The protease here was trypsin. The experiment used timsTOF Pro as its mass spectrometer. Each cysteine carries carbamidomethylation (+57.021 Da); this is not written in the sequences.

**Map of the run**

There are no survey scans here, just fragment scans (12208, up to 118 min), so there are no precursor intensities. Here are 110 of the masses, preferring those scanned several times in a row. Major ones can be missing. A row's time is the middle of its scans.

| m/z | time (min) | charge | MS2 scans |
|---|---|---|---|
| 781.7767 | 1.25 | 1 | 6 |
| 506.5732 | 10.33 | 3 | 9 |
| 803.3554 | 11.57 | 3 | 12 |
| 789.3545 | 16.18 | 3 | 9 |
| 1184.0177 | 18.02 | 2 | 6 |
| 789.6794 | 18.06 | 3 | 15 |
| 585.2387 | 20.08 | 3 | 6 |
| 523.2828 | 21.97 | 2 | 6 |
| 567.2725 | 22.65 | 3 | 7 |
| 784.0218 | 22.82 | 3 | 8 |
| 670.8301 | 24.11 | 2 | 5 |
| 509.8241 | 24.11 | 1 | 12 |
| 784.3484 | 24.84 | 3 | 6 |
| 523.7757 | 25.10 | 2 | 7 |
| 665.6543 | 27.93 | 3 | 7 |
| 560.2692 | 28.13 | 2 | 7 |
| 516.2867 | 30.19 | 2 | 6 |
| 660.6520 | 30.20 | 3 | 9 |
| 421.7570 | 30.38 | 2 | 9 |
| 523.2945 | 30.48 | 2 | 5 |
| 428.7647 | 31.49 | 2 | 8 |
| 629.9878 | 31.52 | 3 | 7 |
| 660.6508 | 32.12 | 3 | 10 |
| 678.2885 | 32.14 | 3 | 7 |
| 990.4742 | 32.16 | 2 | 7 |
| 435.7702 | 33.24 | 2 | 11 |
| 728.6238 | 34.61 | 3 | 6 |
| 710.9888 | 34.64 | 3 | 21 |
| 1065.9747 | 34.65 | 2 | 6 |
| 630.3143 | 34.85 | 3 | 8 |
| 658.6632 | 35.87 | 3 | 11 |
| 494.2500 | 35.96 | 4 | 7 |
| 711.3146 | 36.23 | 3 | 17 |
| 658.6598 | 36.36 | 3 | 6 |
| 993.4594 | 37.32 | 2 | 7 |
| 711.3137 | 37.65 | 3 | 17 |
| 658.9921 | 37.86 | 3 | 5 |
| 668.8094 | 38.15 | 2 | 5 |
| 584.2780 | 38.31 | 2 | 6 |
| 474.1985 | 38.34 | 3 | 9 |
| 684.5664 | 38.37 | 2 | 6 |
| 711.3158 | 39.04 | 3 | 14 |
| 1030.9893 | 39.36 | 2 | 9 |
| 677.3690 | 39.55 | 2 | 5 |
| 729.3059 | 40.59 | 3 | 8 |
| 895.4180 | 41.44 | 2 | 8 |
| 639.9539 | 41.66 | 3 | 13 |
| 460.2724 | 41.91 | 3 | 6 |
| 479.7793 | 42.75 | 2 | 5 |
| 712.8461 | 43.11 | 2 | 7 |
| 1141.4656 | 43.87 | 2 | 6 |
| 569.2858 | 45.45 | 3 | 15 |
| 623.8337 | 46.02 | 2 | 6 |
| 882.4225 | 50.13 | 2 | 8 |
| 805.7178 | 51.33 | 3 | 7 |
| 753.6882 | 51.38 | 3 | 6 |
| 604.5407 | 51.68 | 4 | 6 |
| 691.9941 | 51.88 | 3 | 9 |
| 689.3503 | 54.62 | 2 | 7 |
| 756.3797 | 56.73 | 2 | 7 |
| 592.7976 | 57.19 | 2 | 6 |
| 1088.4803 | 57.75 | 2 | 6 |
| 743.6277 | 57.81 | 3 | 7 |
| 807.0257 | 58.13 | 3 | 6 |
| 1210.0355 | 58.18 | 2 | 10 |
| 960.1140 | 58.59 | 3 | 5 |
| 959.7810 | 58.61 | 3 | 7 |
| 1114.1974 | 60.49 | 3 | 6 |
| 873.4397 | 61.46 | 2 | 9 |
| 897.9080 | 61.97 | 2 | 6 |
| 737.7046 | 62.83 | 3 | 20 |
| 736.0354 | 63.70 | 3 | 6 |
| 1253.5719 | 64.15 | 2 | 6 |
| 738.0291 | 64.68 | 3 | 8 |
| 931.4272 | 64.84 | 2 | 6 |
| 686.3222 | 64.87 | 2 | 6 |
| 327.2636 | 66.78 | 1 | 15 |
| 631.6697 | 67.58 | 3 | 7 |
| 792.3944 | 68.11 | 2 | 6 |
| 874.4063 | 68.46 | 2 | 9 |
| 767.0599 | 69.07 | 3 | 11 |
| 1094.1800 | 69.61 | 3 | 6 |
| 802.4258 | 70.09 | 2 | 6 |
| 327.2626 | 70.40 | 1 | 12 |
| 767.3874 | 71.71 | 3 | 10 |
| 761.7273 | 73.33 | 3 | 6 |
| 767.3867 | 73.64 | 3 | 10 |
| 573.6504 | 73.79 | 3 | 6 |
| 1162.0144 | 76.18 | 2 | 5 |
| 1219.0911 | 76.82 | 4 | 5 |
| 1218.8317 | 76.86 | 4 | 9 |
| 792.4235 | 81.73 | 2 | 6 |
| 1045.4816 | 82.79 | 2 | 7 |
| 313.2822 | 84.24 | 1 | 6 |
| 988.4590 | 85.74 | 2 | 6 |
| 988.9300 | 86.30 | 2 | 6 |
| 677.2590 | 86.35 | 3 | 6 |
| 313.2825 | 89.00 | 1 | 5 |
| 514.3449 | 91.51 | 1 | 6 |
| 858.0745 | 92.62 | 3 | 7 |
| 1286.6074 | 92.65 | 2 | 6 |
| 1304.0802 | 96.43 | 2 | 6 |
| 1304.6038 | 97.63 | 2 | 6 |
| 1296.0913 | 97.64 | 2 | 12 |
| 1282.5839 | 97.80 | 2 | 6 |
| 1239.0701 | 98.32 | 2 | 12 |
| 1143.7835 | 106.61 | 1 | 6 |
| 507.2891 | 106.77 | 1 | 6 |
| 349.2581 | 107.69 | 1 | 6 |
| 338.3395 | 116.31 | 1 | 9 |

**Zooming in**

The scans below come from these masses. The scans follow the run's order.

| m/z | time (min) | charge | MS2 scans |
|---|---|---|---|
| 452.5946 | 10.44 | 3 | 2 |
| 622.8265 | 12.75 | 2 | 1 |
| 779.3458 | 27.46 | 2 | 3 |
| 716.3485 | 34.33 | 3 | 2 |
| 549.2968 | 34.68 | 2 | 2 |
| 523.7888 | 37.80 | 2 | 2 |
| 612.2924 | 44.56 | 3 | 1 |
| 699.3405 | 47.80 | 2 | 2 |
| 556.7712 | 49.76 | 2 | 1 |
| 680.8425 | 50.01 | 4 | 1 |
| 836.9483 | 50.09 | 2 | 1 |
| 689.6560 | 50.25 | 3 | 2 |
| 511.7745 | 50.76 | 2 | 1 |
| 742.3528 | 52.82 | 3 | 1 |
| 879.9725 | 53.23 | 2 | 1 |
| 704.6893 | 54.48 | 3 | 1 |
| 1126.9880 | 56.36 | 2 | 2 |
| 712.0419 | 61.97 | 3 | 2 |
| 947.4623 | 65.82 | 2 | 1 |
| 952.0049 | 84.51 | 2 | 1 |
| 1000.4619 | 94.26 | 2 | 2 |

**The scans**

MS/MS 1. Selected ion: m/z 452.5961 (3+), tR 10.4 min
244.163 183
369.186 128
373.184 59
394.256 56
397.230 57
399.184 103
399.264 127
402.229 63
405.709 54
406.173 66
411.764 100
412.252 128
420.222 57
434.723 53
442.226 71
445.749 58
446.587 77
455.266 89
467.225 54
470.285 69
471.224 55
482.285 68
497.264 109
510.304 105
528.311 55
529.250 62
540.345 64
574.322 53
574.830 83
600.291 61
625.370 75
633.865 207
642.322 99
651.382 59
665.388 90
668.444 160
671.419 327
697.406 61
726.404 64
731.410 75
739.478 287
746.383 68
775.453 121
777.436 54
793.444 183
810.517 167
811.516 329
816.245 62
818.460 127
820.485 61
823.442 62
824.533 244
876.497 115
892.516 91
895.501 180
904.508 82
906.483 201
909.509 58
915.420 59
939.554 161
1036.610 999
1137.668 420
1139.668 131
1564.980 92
Best match: AFTPEAAKKPAPK
Reliability: 0.99
Fragment ions: 1036.61: y10, 1137.67: y11, 739.48: y7, 633.87: y12-H2O(2+), 244.16: y2, 810.52: y8, 939.55: y9, 668.44: y6, 412.25: y4, 510.30: y10-NH3(2+), 399.18: internal TPEA, 446.59: prec-H2O(3+), 470.29: y9(2+), 540.35: y5

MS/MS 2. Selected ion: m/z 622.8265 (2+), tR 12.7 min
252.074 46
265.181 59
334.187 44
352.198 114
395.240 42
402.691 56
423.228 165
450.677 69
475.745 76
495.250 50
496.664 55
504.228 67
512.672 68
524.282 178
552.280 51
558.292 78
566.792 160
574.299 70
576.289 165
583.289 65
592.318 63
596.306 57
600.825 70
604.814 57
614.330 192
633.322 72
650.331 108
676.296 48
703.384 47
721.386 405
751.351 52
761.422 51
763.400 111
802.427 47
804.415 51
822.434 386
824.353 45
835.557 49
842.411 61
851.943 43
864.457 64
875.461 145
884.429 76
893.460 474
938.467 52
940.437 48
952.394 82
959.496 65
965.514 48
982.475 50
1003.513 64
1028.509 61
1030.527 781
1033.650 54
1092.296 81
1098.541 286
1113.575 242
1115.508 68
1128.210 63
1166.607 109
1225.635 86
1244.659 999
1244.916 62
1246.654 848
Best match: ITHATPAATYAK
Reliability: 0.50
Next best: LTHATPAATYAK (0.50)
Fragment ions (first sequence): 1244.66: prec, 1030.53: y10, 893.46: y9, 721.39: y7, 822.43: y8, 1098.54: b11, 1113.58: y11-H2O, 614.33: prec-NH3(2+), 524.28: b5, 423.23: b4, 875.46: y9-H2O, 352.20: b3, 763.40: b8, 864.46: b9, 804.42: y8-H2O, 703.38: y7-H2O, 334.19: b3-H2O, 395.24: a4

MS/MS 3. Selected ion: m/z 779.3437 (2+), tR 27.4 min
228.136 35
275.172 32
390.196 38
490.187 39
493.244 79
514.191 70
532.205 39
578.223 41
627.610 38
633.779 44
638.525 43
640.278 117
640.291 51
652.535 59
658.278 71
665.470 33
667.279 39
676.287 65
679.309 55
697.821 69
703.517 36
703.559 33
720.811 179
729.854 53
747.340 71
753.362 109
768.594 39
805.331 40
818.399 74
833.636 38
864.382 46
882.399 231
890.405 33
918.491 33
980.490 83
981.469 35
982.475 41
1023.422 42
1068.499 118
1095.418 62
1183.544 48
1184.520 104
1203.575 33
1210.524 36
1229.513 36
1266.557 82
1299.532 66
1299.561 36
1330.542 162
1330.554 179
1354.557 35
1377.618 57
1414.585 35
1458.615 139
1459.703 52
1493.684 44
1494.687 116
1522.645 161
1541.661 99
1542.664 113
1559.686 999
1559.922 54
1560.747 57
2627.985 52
Best match: LNM(ox)LYTDSDTPDR at M+1
Reliability: 0.30
Next best: CAGCQNLLFDSGSK at M+1 (0.20); something else (0.50)
Fragment ions (first sequence): 805.33: y7, 228.14: b2

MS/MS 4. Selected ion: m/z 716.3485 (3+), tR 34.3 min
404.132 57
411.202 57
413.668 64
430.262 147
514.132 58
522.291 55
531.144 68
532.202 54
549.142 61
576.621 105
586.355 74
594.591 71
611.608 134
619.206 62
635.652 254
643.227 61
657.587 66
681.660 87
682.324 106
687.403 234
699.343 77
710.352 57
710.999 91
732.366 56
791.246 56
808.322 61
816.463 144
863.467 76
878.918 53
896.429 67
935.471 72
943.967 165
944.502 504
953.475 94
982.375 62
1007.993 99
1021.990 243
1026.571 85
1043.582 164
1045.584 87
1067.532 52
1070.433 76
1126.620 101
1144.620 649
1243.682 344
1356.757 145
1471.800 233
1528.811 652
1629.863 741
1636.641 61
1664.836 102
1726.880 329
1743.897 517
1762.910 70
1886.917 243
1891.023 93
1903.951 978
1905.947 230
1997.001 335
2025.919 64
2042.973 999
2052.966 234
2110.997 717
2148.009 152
Best match: NECNTGDLVTVQETRPVSK
Reliability: 0.99
Fragment ions: 1903.95: y17, 1629.86: y15, 1528.81: y14, 1144.62: y10, 1743.90: y16, 944.50: y8, 1243.68: y11, 1726.88: y16-NH3, 1886.92: y17-NH3, 687.40: y6, 1471.80: y13, 943.97: y17-NH3(2+), 1043.58: y9, 430.26: y4, 1356.76: y12, 816.46: y7, 1126.62: y10-H2O, 1007.99: y18-H2O(2+), 1026.57: y9-NH3, 863.47: y16-H2O(2+), 586.36: y5, 619.21: b5, 710.35: prec-H2O(3+), 791.25: b7, 522.29: y9(2+)

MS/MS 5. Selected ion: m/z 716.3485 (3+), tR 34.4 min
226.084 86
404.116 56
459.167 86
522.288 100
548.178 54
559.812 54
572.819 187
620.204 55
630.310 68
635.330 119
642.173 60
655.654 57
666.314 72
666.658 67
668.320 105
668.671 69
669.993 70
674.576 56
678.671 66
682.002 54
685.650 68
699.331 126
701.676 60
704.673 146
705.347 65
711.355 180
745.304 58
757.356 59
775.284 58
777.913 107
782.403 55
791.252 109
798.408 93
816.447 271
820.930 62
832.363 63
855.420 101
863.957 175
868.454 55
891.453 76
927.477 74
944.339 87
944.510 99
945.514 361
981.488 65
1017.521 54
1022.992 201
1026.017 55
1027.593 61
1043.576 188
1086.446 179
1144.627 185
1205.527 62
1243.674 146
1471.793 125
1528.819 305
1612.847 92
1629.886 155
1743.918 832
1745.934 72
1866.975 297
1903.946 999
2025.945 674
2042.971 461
Same precursor as scan 4 and at about the same time. Shared peaks include scan 4's y9(2+), y10, y11, y13, y14, y15, y16 and y17.
Best match: NECNTGDLVTVQETRPVSK
Reliability: 0.99
Fragment ions: 1903.95: y17, 1743.92: y16, 1528.82: y14, 816.45: y7, 1043.58: y9, 572.82: y10(2+), 1144.63: y10, 1086.45: b10-H2O, 863.96: y16-NH3(2+), 1629.89: y15, 1243.67: y11, 1471.79: y13, 791.25: b7, 522.29: y9(2+), 944.51: y8, 1612.85: y15-NH3, 226.08: b2-H2O, 927.48: y8-NH3, 404.12: b3

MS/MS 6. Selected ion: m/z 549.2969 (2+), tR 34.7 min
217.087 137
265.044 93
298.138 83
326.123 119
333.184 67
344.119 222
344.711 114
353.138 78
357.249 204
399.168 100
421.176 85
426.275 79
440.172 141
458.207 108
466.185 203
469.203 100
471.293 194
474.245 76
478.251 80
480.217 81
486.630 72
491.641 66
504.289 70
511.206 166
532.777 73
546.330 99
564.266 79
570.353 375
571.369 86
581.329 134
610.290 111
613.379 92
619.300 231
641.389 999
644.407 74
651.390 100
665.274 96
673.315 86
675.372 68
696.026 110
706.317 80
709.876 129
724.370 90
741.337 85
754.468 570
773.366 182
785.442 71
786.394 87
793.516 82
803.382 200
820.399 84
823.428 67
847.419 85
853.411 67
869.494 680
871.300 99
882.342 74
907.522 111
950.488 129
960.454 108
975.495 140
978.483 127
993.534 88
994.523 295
Best match: NNDLAVNPIK
Reliability: 0.99
Fragment ions: 641.39: y6, 869.49: y8, 754.47: y7, 570.35: y5, 344.12: b3, 357.25: y3, 471.29: y4, 511.21: b5-NH3, 440.17: b4-NH3, 610.29: b6-NH3, 741.34: b7, 820.40: b8-H2O

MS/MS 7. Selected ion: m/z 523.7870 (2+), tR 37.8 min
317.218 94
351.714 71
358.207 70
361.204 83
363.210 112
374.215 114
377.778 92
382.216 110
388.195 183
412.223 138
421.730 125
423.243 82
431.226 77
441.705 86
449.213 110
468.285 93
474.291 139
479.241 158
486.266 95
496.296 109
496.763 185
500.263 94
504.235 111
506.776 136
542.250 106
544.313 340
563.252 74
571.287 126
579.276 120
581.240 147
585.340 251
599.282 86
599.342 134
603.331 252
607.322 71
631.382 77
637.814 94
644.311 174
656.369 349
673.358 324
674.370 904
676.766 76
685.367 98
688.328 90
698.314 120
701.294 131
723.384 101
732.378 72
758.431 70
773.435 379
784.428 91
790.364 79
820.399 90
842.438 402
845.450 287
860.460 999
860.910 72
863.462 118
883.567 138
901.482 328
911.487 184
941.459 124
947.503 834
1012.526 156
Best match: VSSVAELVDK
Reliability: 0.99
Fragment ions: 860.46: y8, 674.37: y6, 947.50: y9, 773.44: y7, 656.37: y6-H2O, 603.33: y5, 474.29: y4, 421.73: y8-H2O(2+), 361.20: y3

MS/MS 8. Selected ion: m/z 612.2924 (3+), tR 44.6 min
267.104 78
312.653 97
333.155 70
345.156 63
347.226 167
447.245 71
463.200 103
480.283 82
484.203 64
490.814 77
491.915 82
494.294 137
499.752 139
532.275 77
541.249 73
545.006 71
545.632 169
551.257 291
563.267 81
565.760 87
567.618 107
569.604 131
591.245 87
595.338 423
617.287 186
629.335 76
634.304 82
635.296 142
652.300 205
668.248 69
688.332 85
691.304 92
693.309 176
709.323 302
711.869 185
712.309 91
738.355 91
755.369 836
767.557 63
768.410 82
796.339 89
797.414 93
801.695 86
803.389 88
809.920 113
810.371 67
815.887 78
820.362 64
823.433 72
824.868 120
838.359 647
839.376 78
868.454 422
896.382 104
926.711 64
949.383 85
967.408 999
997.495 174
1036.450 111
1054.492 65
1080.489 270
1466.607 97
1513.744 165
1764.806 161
Best match: AVNHETGEELCTFSLK
Reliability: 0.99
Fragment ions: 967.41: b9, 755.37: y6, 838.36: b8, 595.34: y5, 868.45: y7, 709.32: b7, 551.26: b5, 1080.49: b10, 652.30: b6, 997.50: y8, 347.23: y3, 494.29: y4, 691.30: b7-H2O, 810.37: a8, 484.20: b9(2+)

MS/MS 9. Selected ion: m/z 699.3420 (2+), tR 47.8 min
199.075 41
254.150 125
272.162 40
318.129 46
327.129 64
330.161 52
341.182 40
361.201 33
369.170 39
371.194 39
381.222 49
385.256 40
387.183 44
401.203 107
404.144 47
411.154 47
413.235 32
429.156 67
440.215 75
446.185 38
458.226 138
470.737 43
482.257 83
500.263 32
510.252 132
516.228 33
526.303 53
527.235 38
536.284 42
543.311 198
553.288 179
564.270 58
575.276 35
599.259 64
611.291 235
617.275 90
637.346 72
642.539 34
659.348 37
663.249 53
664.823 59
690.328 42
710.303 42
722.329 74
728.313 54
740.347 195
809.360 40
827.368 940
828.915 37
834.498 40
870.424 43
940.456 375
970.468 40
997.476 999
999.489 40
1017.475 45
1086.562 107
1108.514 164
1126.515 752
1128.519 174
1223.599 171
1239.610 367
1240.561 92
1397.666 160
Best match: ASIEGISETEFSK
Reliability: 0.99
Fragment ions: 997.48: y9, 827.37: y7, 1126.52: y10, 940.46: y8, 1239.61: y11, 740.35: y6, 553.29: b6-H2O, 1108.51: y10-H2O, 458.23: b5, 510.25: y4, 254.15: b3-H2O, 401.20: b4, 440.22: b5-H2O, 722.33: y6-H2O, 318.13: internal SET, 1017.48: b10, 870.42: b9-H2O, 470.74: y8(2+), 690.33: prec-H2O(2+), 809.36: y7-H2O, 272.16: b3

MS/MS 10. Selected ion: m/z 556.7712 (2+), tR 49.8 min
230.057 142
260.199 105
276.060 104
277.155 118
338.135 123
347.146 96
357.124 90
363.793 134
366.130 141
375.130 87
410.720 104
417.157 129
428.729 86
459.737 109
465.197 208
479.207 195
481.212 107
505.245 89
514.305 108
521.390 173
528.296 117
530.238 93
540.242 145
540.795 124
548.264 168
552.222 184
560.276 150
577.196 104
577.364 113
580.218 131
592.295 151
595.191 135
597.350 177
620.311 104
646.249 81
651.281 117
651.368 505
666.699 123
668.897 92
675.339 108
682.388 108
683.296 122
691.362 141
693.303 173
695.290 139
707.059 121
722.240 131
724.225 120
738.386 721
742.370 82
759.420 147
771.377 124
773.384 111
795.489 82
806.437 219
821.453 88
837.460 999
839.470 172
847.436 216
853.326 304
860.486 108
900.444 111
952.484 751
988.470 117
Best match: CDVSDYLIK
Reliability: 0.99
Fragment ions: 837.46: y7, 952.48: y8, 738.39: y6, 651.37: y5, 853.33: b7, 479.21: internal SDYL, 548.26: prec-NH3(2+), 722.24: b6-H2O, 417.16: internal DVSD, 260.20: y2, 276.06: b2, 410.72: y7-NH3(2+), 577.20: b5, 357.12: b3-H2O, 375.13: b3

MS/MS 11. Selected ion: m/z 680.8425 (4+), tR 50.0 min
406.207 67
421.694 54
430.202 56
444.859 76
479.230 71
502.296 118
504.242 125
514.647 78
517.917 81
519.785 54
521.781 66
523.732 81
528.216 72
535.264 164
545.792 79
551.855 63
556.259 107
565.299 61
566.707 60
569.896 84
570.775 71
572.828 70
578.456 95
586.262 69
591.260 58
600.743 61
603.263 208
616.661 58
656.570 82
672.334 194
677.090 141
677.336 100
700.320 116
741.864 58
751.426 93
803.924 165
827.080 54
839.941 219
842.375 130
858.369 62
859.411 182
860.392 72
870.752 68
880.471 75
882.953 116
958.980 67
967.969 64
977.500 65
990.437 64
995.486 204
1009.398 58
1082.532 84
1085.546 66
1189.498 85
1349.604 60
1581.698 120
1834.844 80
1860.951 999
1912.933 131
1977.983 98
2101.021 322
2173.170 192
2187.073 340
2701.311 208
Best match: NKYQPNNPSANRDLLDEGTLYVAK
Reliability: 0.90
Fragment ions: 2187.07: y20, 995.49: y9, 859.41: b7, 803.92: y14(2+), 842.38: b7-NH3, 882.95: y16(2+), 751.43: y7, 545.79: y10-H2O(2+), 880.47: y8, 406.21: b3, 1085.55: y20-NH3(2+), 977.50: y9-H2O, 430.20: b7(2+), 421.69: b7-NH3(2+)

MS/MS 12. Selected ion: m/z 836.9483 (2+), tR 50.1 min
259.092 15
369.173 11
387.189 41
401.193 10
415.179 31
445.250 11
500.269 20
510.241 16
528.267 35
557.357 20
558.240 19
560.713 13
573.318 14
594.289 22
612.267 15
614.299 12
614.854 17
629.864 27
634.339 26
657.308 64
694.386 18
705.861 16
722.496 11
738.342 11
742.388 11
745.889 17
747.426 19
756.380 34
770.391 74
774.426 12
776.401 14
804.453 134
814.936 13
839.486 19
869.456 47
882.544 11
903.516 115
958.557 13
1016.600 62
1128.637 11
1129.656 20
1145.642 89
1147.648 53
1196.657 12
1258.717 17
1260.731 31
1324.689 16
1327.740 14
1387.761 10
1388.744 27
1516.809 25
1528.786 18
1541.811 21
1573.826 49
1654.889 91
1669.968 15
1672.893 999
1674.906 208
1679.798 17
Best match: VGEEIEIVGIRETTK
Reliability: 0.99
Fragment ions: 1672.89: prec, 804.45: y7, 903.52: y8, 1145.64: y10, 770.39: b7, 657.31: b6, 1016.60: y9, 1573.83: y14, 869.46: b8, 528.27: b5, 415.18: b4, 629.86: y11(2+), 634.34: y5, 1516.81: y13, 500.27: a5, 747.43: y6, 694.39: y12(2+), 1258.72: y11, 510.24: b5-H2O, 1324.69: b12, 573.32: y10(2+), 1128.64: y10-NH3, 742.39: a7, 1387.76: y12

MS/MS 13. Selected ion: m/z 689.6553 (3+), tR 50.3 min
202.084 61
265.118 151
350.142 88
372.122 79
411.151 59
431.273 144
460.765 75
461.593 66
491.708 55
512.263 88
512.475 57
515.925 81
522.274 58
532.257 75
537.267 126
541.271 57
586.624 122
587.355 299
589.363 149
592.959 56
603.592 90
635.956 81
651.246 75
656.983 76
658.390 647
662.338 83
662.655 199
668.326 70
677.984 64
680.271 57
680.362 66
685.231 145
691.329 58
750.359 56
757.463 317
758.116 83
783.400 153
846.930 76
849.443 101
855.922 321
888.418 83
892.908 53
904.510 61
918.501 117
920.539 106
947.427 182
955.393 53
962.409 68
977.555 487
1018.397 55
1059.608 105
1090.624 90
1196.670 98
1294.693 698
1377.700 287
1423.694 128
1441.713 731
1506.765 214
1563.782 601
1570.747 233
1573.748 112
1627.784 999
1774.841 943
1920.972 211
Best match: EYFGEM(ox)GM(ox)LGYVAGVQRK
Reliability: 0.99
Fragment ions: 1627.78: y15, 1774.84: y16, 1441.71: y13, 1294.69: y12, 658.39: y6, 1563.78: y15-CH4SO, 977.56: y9, 757.46: y7, 587.36: y5, 1570.75: y14, 1506.77: y14-CH4SO, 265.12: a2, 431.27: y3, 920.54: y8, 1090.62: y10, 460.77: y8(2+), 668.33: prec-CH4SO(3+)

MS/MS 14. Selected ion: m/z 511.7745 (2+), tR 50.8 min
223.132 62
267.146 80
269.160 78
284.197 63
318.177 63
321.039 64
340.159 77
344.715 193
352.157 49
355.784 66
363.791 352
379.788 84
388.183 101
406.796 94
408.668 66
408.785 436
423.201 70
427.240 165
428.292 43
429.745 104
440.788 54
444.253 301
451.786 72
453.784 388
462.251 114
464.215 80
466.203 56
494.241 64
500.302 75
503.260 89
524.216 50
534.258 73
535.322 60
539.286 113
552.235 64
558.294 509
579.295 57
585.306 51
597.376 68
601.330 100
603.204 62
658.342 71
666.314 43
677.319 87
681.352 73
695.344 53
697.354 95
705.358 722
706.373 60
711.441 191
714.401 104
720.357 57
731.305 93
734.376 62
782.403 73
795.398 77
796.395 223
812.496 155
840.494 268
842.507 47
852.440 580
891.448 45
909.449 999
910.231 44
Best match: IGFFNPTAR
Reliability: 0.99
Fragment ions: 909.45: y8, 705.36: y6, 852.44: y7, 558.29: y5, 444.25: y4, 503.26: prec-NH3(2+), 658.34: b6-H2O, 318.18: b3, 579.30: b5, 466.20: internal GFFN, 891.45: y8-H2O

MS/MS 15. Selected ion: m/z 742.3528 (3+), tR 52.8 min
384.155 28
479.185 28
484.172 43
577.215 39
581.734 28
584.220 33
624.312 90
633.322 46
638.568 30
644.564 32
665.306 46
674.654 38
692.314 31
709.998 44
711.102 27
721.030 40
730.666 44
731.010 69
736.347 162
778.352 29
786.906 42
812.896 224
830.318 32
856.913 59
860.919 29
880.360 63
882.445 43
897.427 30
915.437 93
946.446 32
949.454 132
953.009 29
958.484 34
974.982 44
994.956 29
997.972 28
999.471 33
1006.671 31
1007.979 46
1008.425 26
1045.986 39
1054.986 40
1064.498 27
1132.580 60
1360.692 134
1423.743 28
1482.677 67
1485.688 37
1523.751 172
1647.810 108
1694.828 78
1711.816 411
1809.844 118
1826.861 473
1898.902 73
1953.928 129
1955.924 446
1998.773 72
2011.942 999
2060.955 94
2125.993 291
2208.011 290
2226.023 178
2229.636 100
Best match: VNGGADSTYIDGIDVVM(ox)GGGRR
Reliability: 0.90
Fragment ions: 2011.94: y20, 1826.86: y17, 1711.82: y16, 2125.99: y21, 812.90: y15(2+), 1523.75: y14, 736.35: prec-H2O(3+), 1360.69: y13, 949.45: y18(2+), 1809.84: y17-NH3, 624.31: y12(2+), 1694.83: y16-NH3, 1132.58: y11, 1054.99: y21-NH3(2+), 584.22: b7-NH3, 997.97: y20-NH3(2+)

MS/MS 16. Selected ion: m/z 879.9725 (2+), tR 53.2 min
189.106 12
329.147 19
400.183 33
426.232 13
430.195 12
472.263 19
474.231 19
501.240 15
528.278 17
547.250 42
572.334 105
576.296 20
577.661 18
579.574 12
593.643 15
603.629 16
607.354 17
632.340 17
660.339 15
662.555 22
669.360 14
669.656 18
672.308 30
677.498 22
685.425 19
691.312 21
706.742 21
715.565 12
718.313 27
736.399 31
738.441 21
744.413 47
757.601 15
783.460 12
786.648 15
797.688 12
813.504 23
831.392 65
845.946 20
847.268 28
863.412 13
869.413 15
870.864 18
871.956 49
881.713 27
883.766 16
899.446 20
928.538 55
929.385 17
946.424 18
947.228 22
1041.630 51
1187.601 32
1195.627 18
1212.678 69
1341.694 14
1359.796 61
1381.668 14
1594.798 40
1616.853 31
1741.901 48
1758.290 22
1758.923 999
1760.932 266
Best match: AAEQFGNIDKLPNTLK
Reliability: 0.99
Fragment ions: 1758.92: prec, 572.33: y5, 1212.68: y11, 831.39: b8, 928.54: y8, 1041.63: y9, 744.41: y13(2+), 547.25: b5, 1594.80: b15-H2O, 400.18: b4, 1187.60: b11, 1616.85: y14, 718.31: b7, 813.50: y7, 685.43: y6, 329.15: internal AEQ, 946.42: b9, 929.39: b9-NH3, 1381.67: b13-NH3, 426.23: internal LPNT

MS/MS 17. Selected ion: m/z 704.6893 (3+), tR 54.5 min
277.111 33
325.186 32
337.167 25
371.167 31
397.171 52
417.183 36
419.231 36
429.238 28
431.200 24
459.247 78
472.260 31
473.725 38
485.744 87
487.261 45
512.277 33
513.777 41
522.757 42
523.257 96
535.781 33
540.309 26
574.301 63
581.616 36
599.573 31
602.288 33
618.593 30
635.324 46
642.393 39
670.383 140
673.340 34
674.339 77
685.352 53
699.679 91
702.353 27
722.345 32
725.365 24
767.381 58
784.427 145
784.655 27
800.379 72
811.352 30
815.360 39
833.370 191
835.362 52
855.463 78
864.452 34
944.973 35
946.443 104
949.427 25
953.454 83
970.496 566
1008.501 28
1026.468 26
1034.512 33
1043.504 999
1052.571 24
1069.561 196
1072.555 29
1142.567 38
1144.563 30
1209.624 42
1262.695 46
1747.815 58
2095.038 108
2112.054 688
Best match: AVRETLNADVPLCVDHFR
Reliability: 0.99
Fragment ions: 1043.50: y8, 2112.05: prec, 970.50: b9, 1069.56: b10, 833.37: y6, 784.43: b7, 670.38: b6, 946.44: y7, 485.74: b9(2+), 953.45: b9-NH3, 459.25: y3, 855.46: b8, 642.39: a6, 815.36: y6-H2O, 1142.57: y9, 473.73: y7(2+), 417.18: y6(2+), 419.23: b8-H2O(2+), 673.34: y5, 1026.47: y8-NH3, 337.17: y5(2+)

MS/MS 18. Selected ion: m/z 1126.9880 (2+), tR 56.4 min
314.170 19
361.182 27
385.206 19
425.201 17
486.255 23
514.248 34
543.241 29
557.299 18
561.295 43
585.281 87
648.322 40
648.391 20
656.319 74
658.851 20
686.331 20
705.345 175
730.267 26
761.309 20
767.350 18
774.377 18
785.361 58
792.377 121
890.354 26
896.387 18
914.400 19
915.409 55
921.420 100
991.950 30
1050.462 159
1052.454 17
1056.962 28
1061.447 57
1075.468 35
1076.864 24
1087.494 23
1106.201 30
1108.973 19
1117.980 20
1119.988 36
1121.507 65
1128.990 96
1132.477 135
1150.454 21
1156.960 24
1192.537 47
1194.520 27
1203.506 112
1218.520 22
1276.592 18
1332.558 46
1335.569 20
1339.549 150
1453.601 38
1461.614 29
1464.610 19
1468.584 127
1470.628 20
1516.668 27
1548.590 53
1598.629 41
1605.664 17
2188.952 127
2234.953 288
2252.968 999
Best match: AAELEAAEEM(ox)AAEESGSSLDAR
Reliability: 0.99
Fragment ions: 2252.97: prec, 705.35: y7, 1050.46: y10, 1339.55: y13, 1132.48: b11, 1468.58: y14, 792.38: y8, 1203.51: b12, 921.42: y9, 585.28: b6, 656.32: b7, 1121.51: y11, 785.36: b8, 1061.45: b10, 1192.54: y12, 1332.56: b13, 561.30: y5, 648.32: y6, 514.25: b5, 1461.61: b14, 361.18: y3, 486.26: a5, 1117.98: prec-H2O(2+), 385.21: b4, 314.17: internal AEL, 914.40: b9, 767.35: b8-H2O, 896.39: b9-H2O, 774.38: y8-H2O, 1605.66: b16

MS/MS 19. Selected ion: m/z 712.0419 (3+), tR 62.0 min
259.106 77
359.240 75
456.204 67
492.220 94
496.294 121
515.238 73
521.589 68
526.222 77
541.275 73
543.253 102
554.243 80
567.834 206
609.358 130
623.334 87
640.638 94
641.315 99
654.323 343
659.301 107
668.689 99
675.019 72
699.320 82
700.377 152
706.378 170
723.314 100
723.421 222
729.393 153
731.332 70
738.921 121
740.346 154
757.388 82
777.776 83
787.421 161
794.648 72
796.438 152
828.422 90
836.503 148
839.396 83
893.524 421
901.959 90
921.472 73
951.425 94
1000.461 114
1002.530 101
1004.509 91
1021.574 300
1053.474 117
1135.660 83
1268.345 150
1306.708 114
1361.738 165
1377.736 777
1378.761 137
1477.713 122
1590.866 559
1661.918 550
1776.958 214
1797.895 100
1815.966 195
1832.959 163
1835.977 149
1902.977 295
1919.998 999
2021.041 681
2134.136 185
Best match: ITSGNANVAGDIQGLNIHLAR
Reliability: 0.99
Fragment ions: 1920.00: y19, 1377.74: y13, 2021.04: y20, 1590.87: y15, 1661.92: y16, 893.52: y8, 1021.57: y9, 1902.98: y19-NH3, 723.42: y6, 567.83: y10(2+), 1815.97: y18-NH3, 706.38: prec-NH3(3+), 1832.96: y18, 787.42: y15-NH3(2+), 740.35: b8-NH3, 836.50: y7, 738.92: y14(2+), 496.29: y4, 1306.71: y12, 1000.46: b11, 1002.53: y20-NH3(2+), 828.42: b9, 757.39: b8, 359.24: y3, 456.20: b5-NH3

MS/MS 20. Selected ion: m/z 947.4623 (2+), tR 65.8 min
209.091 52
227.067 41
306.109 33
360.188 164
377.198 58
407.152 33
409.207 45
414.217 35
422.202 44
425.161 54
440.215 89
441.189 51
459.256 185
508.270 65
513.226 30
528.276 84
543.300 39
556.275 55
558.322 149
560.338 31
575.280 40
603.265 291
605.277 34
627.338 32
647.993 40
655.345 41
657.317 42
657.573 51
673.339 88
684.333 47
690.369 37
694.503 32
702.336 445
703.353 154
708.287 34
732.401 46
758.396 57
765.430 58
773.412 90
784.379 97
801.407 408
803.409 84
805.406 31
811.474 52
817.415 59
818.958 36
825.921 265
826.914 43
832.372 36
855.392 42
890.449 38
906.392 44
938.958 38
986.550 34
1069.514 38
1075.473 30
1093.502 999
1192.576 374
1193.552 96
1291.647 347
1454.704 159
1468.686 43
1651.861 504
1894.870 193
Best match: DQPVYVVPGNTDTVFDK
Reliability: 0.99
Fragment ions: 1093.50: y10, 702.34: b6, 801.41: b7, 1192.58: y11, 1291.65: y12, 603.27: b5, 825.92: y15(2+), 459.26: internal PVYV, 360.19: internal PVY, 1454.70: y13, 558.32: internal PVYVV, 784.38: b7-NH3, 773.41: a7, 440.22: b4, 508.27: y4, 817.42: y15-NH3(2+), 684.33: b6-H2O, 409.21: y3, 422.20: b4-H2O, 1468.69: b14-NH3, 227.07: b2-NH3, 575.28: a5, 938.96: prec-NH3(2+), 1069.51: b10

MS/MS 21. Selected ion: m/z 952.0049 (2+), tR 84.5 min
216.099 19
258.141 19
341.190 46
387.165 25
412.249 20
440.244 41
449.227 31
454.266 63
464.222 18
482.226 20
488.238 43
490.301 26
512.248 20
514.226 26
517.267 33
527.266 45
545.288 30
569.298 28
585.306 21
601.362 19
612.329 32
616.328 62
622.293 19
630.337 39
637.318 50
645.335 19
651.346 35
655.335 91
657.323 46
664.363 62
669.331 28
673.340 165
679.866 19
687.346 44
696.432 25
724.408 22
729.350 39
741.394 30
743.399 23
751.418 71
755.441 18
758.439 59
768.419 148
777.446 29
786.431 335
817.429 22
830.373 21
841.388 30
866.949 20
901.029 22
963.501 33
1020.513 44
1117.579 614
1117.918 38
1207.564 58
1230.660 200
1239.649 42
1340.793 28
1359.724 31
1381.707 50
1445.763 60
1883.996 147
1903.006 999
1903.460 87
Best match: LGVSTSQIPGGEIFGALEK
Reliability: 0.99
Fragment ions: 1903.01: prec, 1117.58: y11, 786.43: b8, 1230.66: y12, 673.34: b7, 768.42: b8-H2O, 655.34: b7-H2O, 664.36: y6, 1445.76: y14, 758.44: a8, 1239.65: b13, 440.24: b5-H2O, 963.50: y9, 545.29: b6, 777.45: y7, 817.43: y16(2+), 866.95: y17(2+), 258.14: y2-H2O, 679.87: y13(2+)

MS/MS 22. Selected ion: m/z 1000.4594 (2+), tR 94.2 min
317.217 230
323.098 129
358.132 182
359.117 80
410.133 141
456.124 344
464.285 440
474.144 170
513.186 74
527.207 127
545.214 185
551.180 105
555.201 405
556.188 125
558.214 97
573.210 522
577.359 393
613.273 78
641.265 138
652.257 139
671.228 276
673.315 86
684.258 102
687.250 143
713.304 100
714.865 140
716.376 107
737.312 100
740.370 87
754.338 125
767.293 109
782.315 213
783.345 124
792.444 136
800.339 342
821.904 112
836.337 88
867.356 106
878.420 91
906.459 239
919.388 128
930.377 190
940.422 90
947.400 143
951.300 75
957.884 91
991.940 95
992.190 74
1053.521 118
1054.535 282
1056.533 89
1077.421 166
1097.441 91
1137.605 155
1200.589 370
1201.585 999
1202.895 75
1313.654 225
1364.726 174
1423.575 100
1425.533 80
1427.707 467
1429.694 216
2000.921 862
Best match: EDNDVNLFM(ox)DDVIFGLK
Reliability: 0.99
Fragment ions: 573.21: b5, 1427.71: y12, 464.29: y4, 555.20: b5-H2O, 577.36: y5, 1200.59: y10, 456.12: b4-H2O, 800.34: b7, 317.22: y3, 1313.65: y11, 782.32: b7-H2O, 930.38: b8-NH3, 545.21: a5, 474.14: b4, 1077.42: b9-NH3, 947.40: b8, 687.25: b6, 410.13: internal FM(ox)D, 556.19: b5-NH3, 1053.52: y9, 1423.58: b12, 991.94: prec-NH3(2+), 878.42: y15(2+), 359.12: b3

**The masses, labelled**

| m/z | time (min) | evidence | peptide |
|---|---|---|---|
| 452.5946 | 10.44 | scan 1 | AFTPEAAKKPAPK |
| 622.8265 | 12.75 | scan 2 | ITHATPAATYAK (I or L uncertain) |
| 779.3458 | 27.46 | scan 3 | LNM(ox)LYTDSDTPDR at M+1 (only a guess) |
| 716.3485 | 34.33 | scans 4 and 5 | NECNTGDLVTVQETRPVSK |
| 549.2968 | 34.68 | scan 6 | NNDLAVNPIK |
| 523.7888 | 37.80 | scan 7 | VSSVAELVDK |
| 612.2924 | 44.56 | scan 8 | AVNHETGEELCTFSLK |
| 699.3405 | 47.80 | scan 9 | ASIEGISETEFSK |
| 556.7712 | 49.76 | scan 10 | CDVSDYLIK |
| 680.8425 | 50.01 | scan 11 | NKYQPNNPSANRDLLDEGTLYVAK |
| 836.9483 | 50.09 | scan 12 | VGEEIEIVGIRETTK |
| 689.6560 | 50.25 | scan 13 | EYFGEM(ox)GM(ox)LGYVAGVQRK |
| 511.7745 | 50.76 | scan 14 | IGFFNPTAR |
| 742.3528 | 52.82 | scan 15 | VNGGADSTYIDGIDVVM(ox)GGGRR |
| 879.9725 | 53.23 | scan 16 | AAEQFGNIDKLPNTLK |
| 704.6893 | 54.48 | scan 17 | AVRETLNADVPLCVDHFR |
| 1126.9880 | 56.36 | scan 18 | AAELEAAEEM(ox)AAEESGSSLDAR |
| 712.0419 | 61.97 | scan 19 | ITSGNANVAGDIQGLNIHLAR |
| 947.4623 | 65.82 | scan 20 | DQPVYVVPGNTDTVFDK |
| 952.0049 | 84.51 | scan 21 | LGVSTSQIPGGEIFGALEK |
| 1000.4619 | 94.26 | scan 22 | EDNDVNLFM(ox)DDVIFGLK |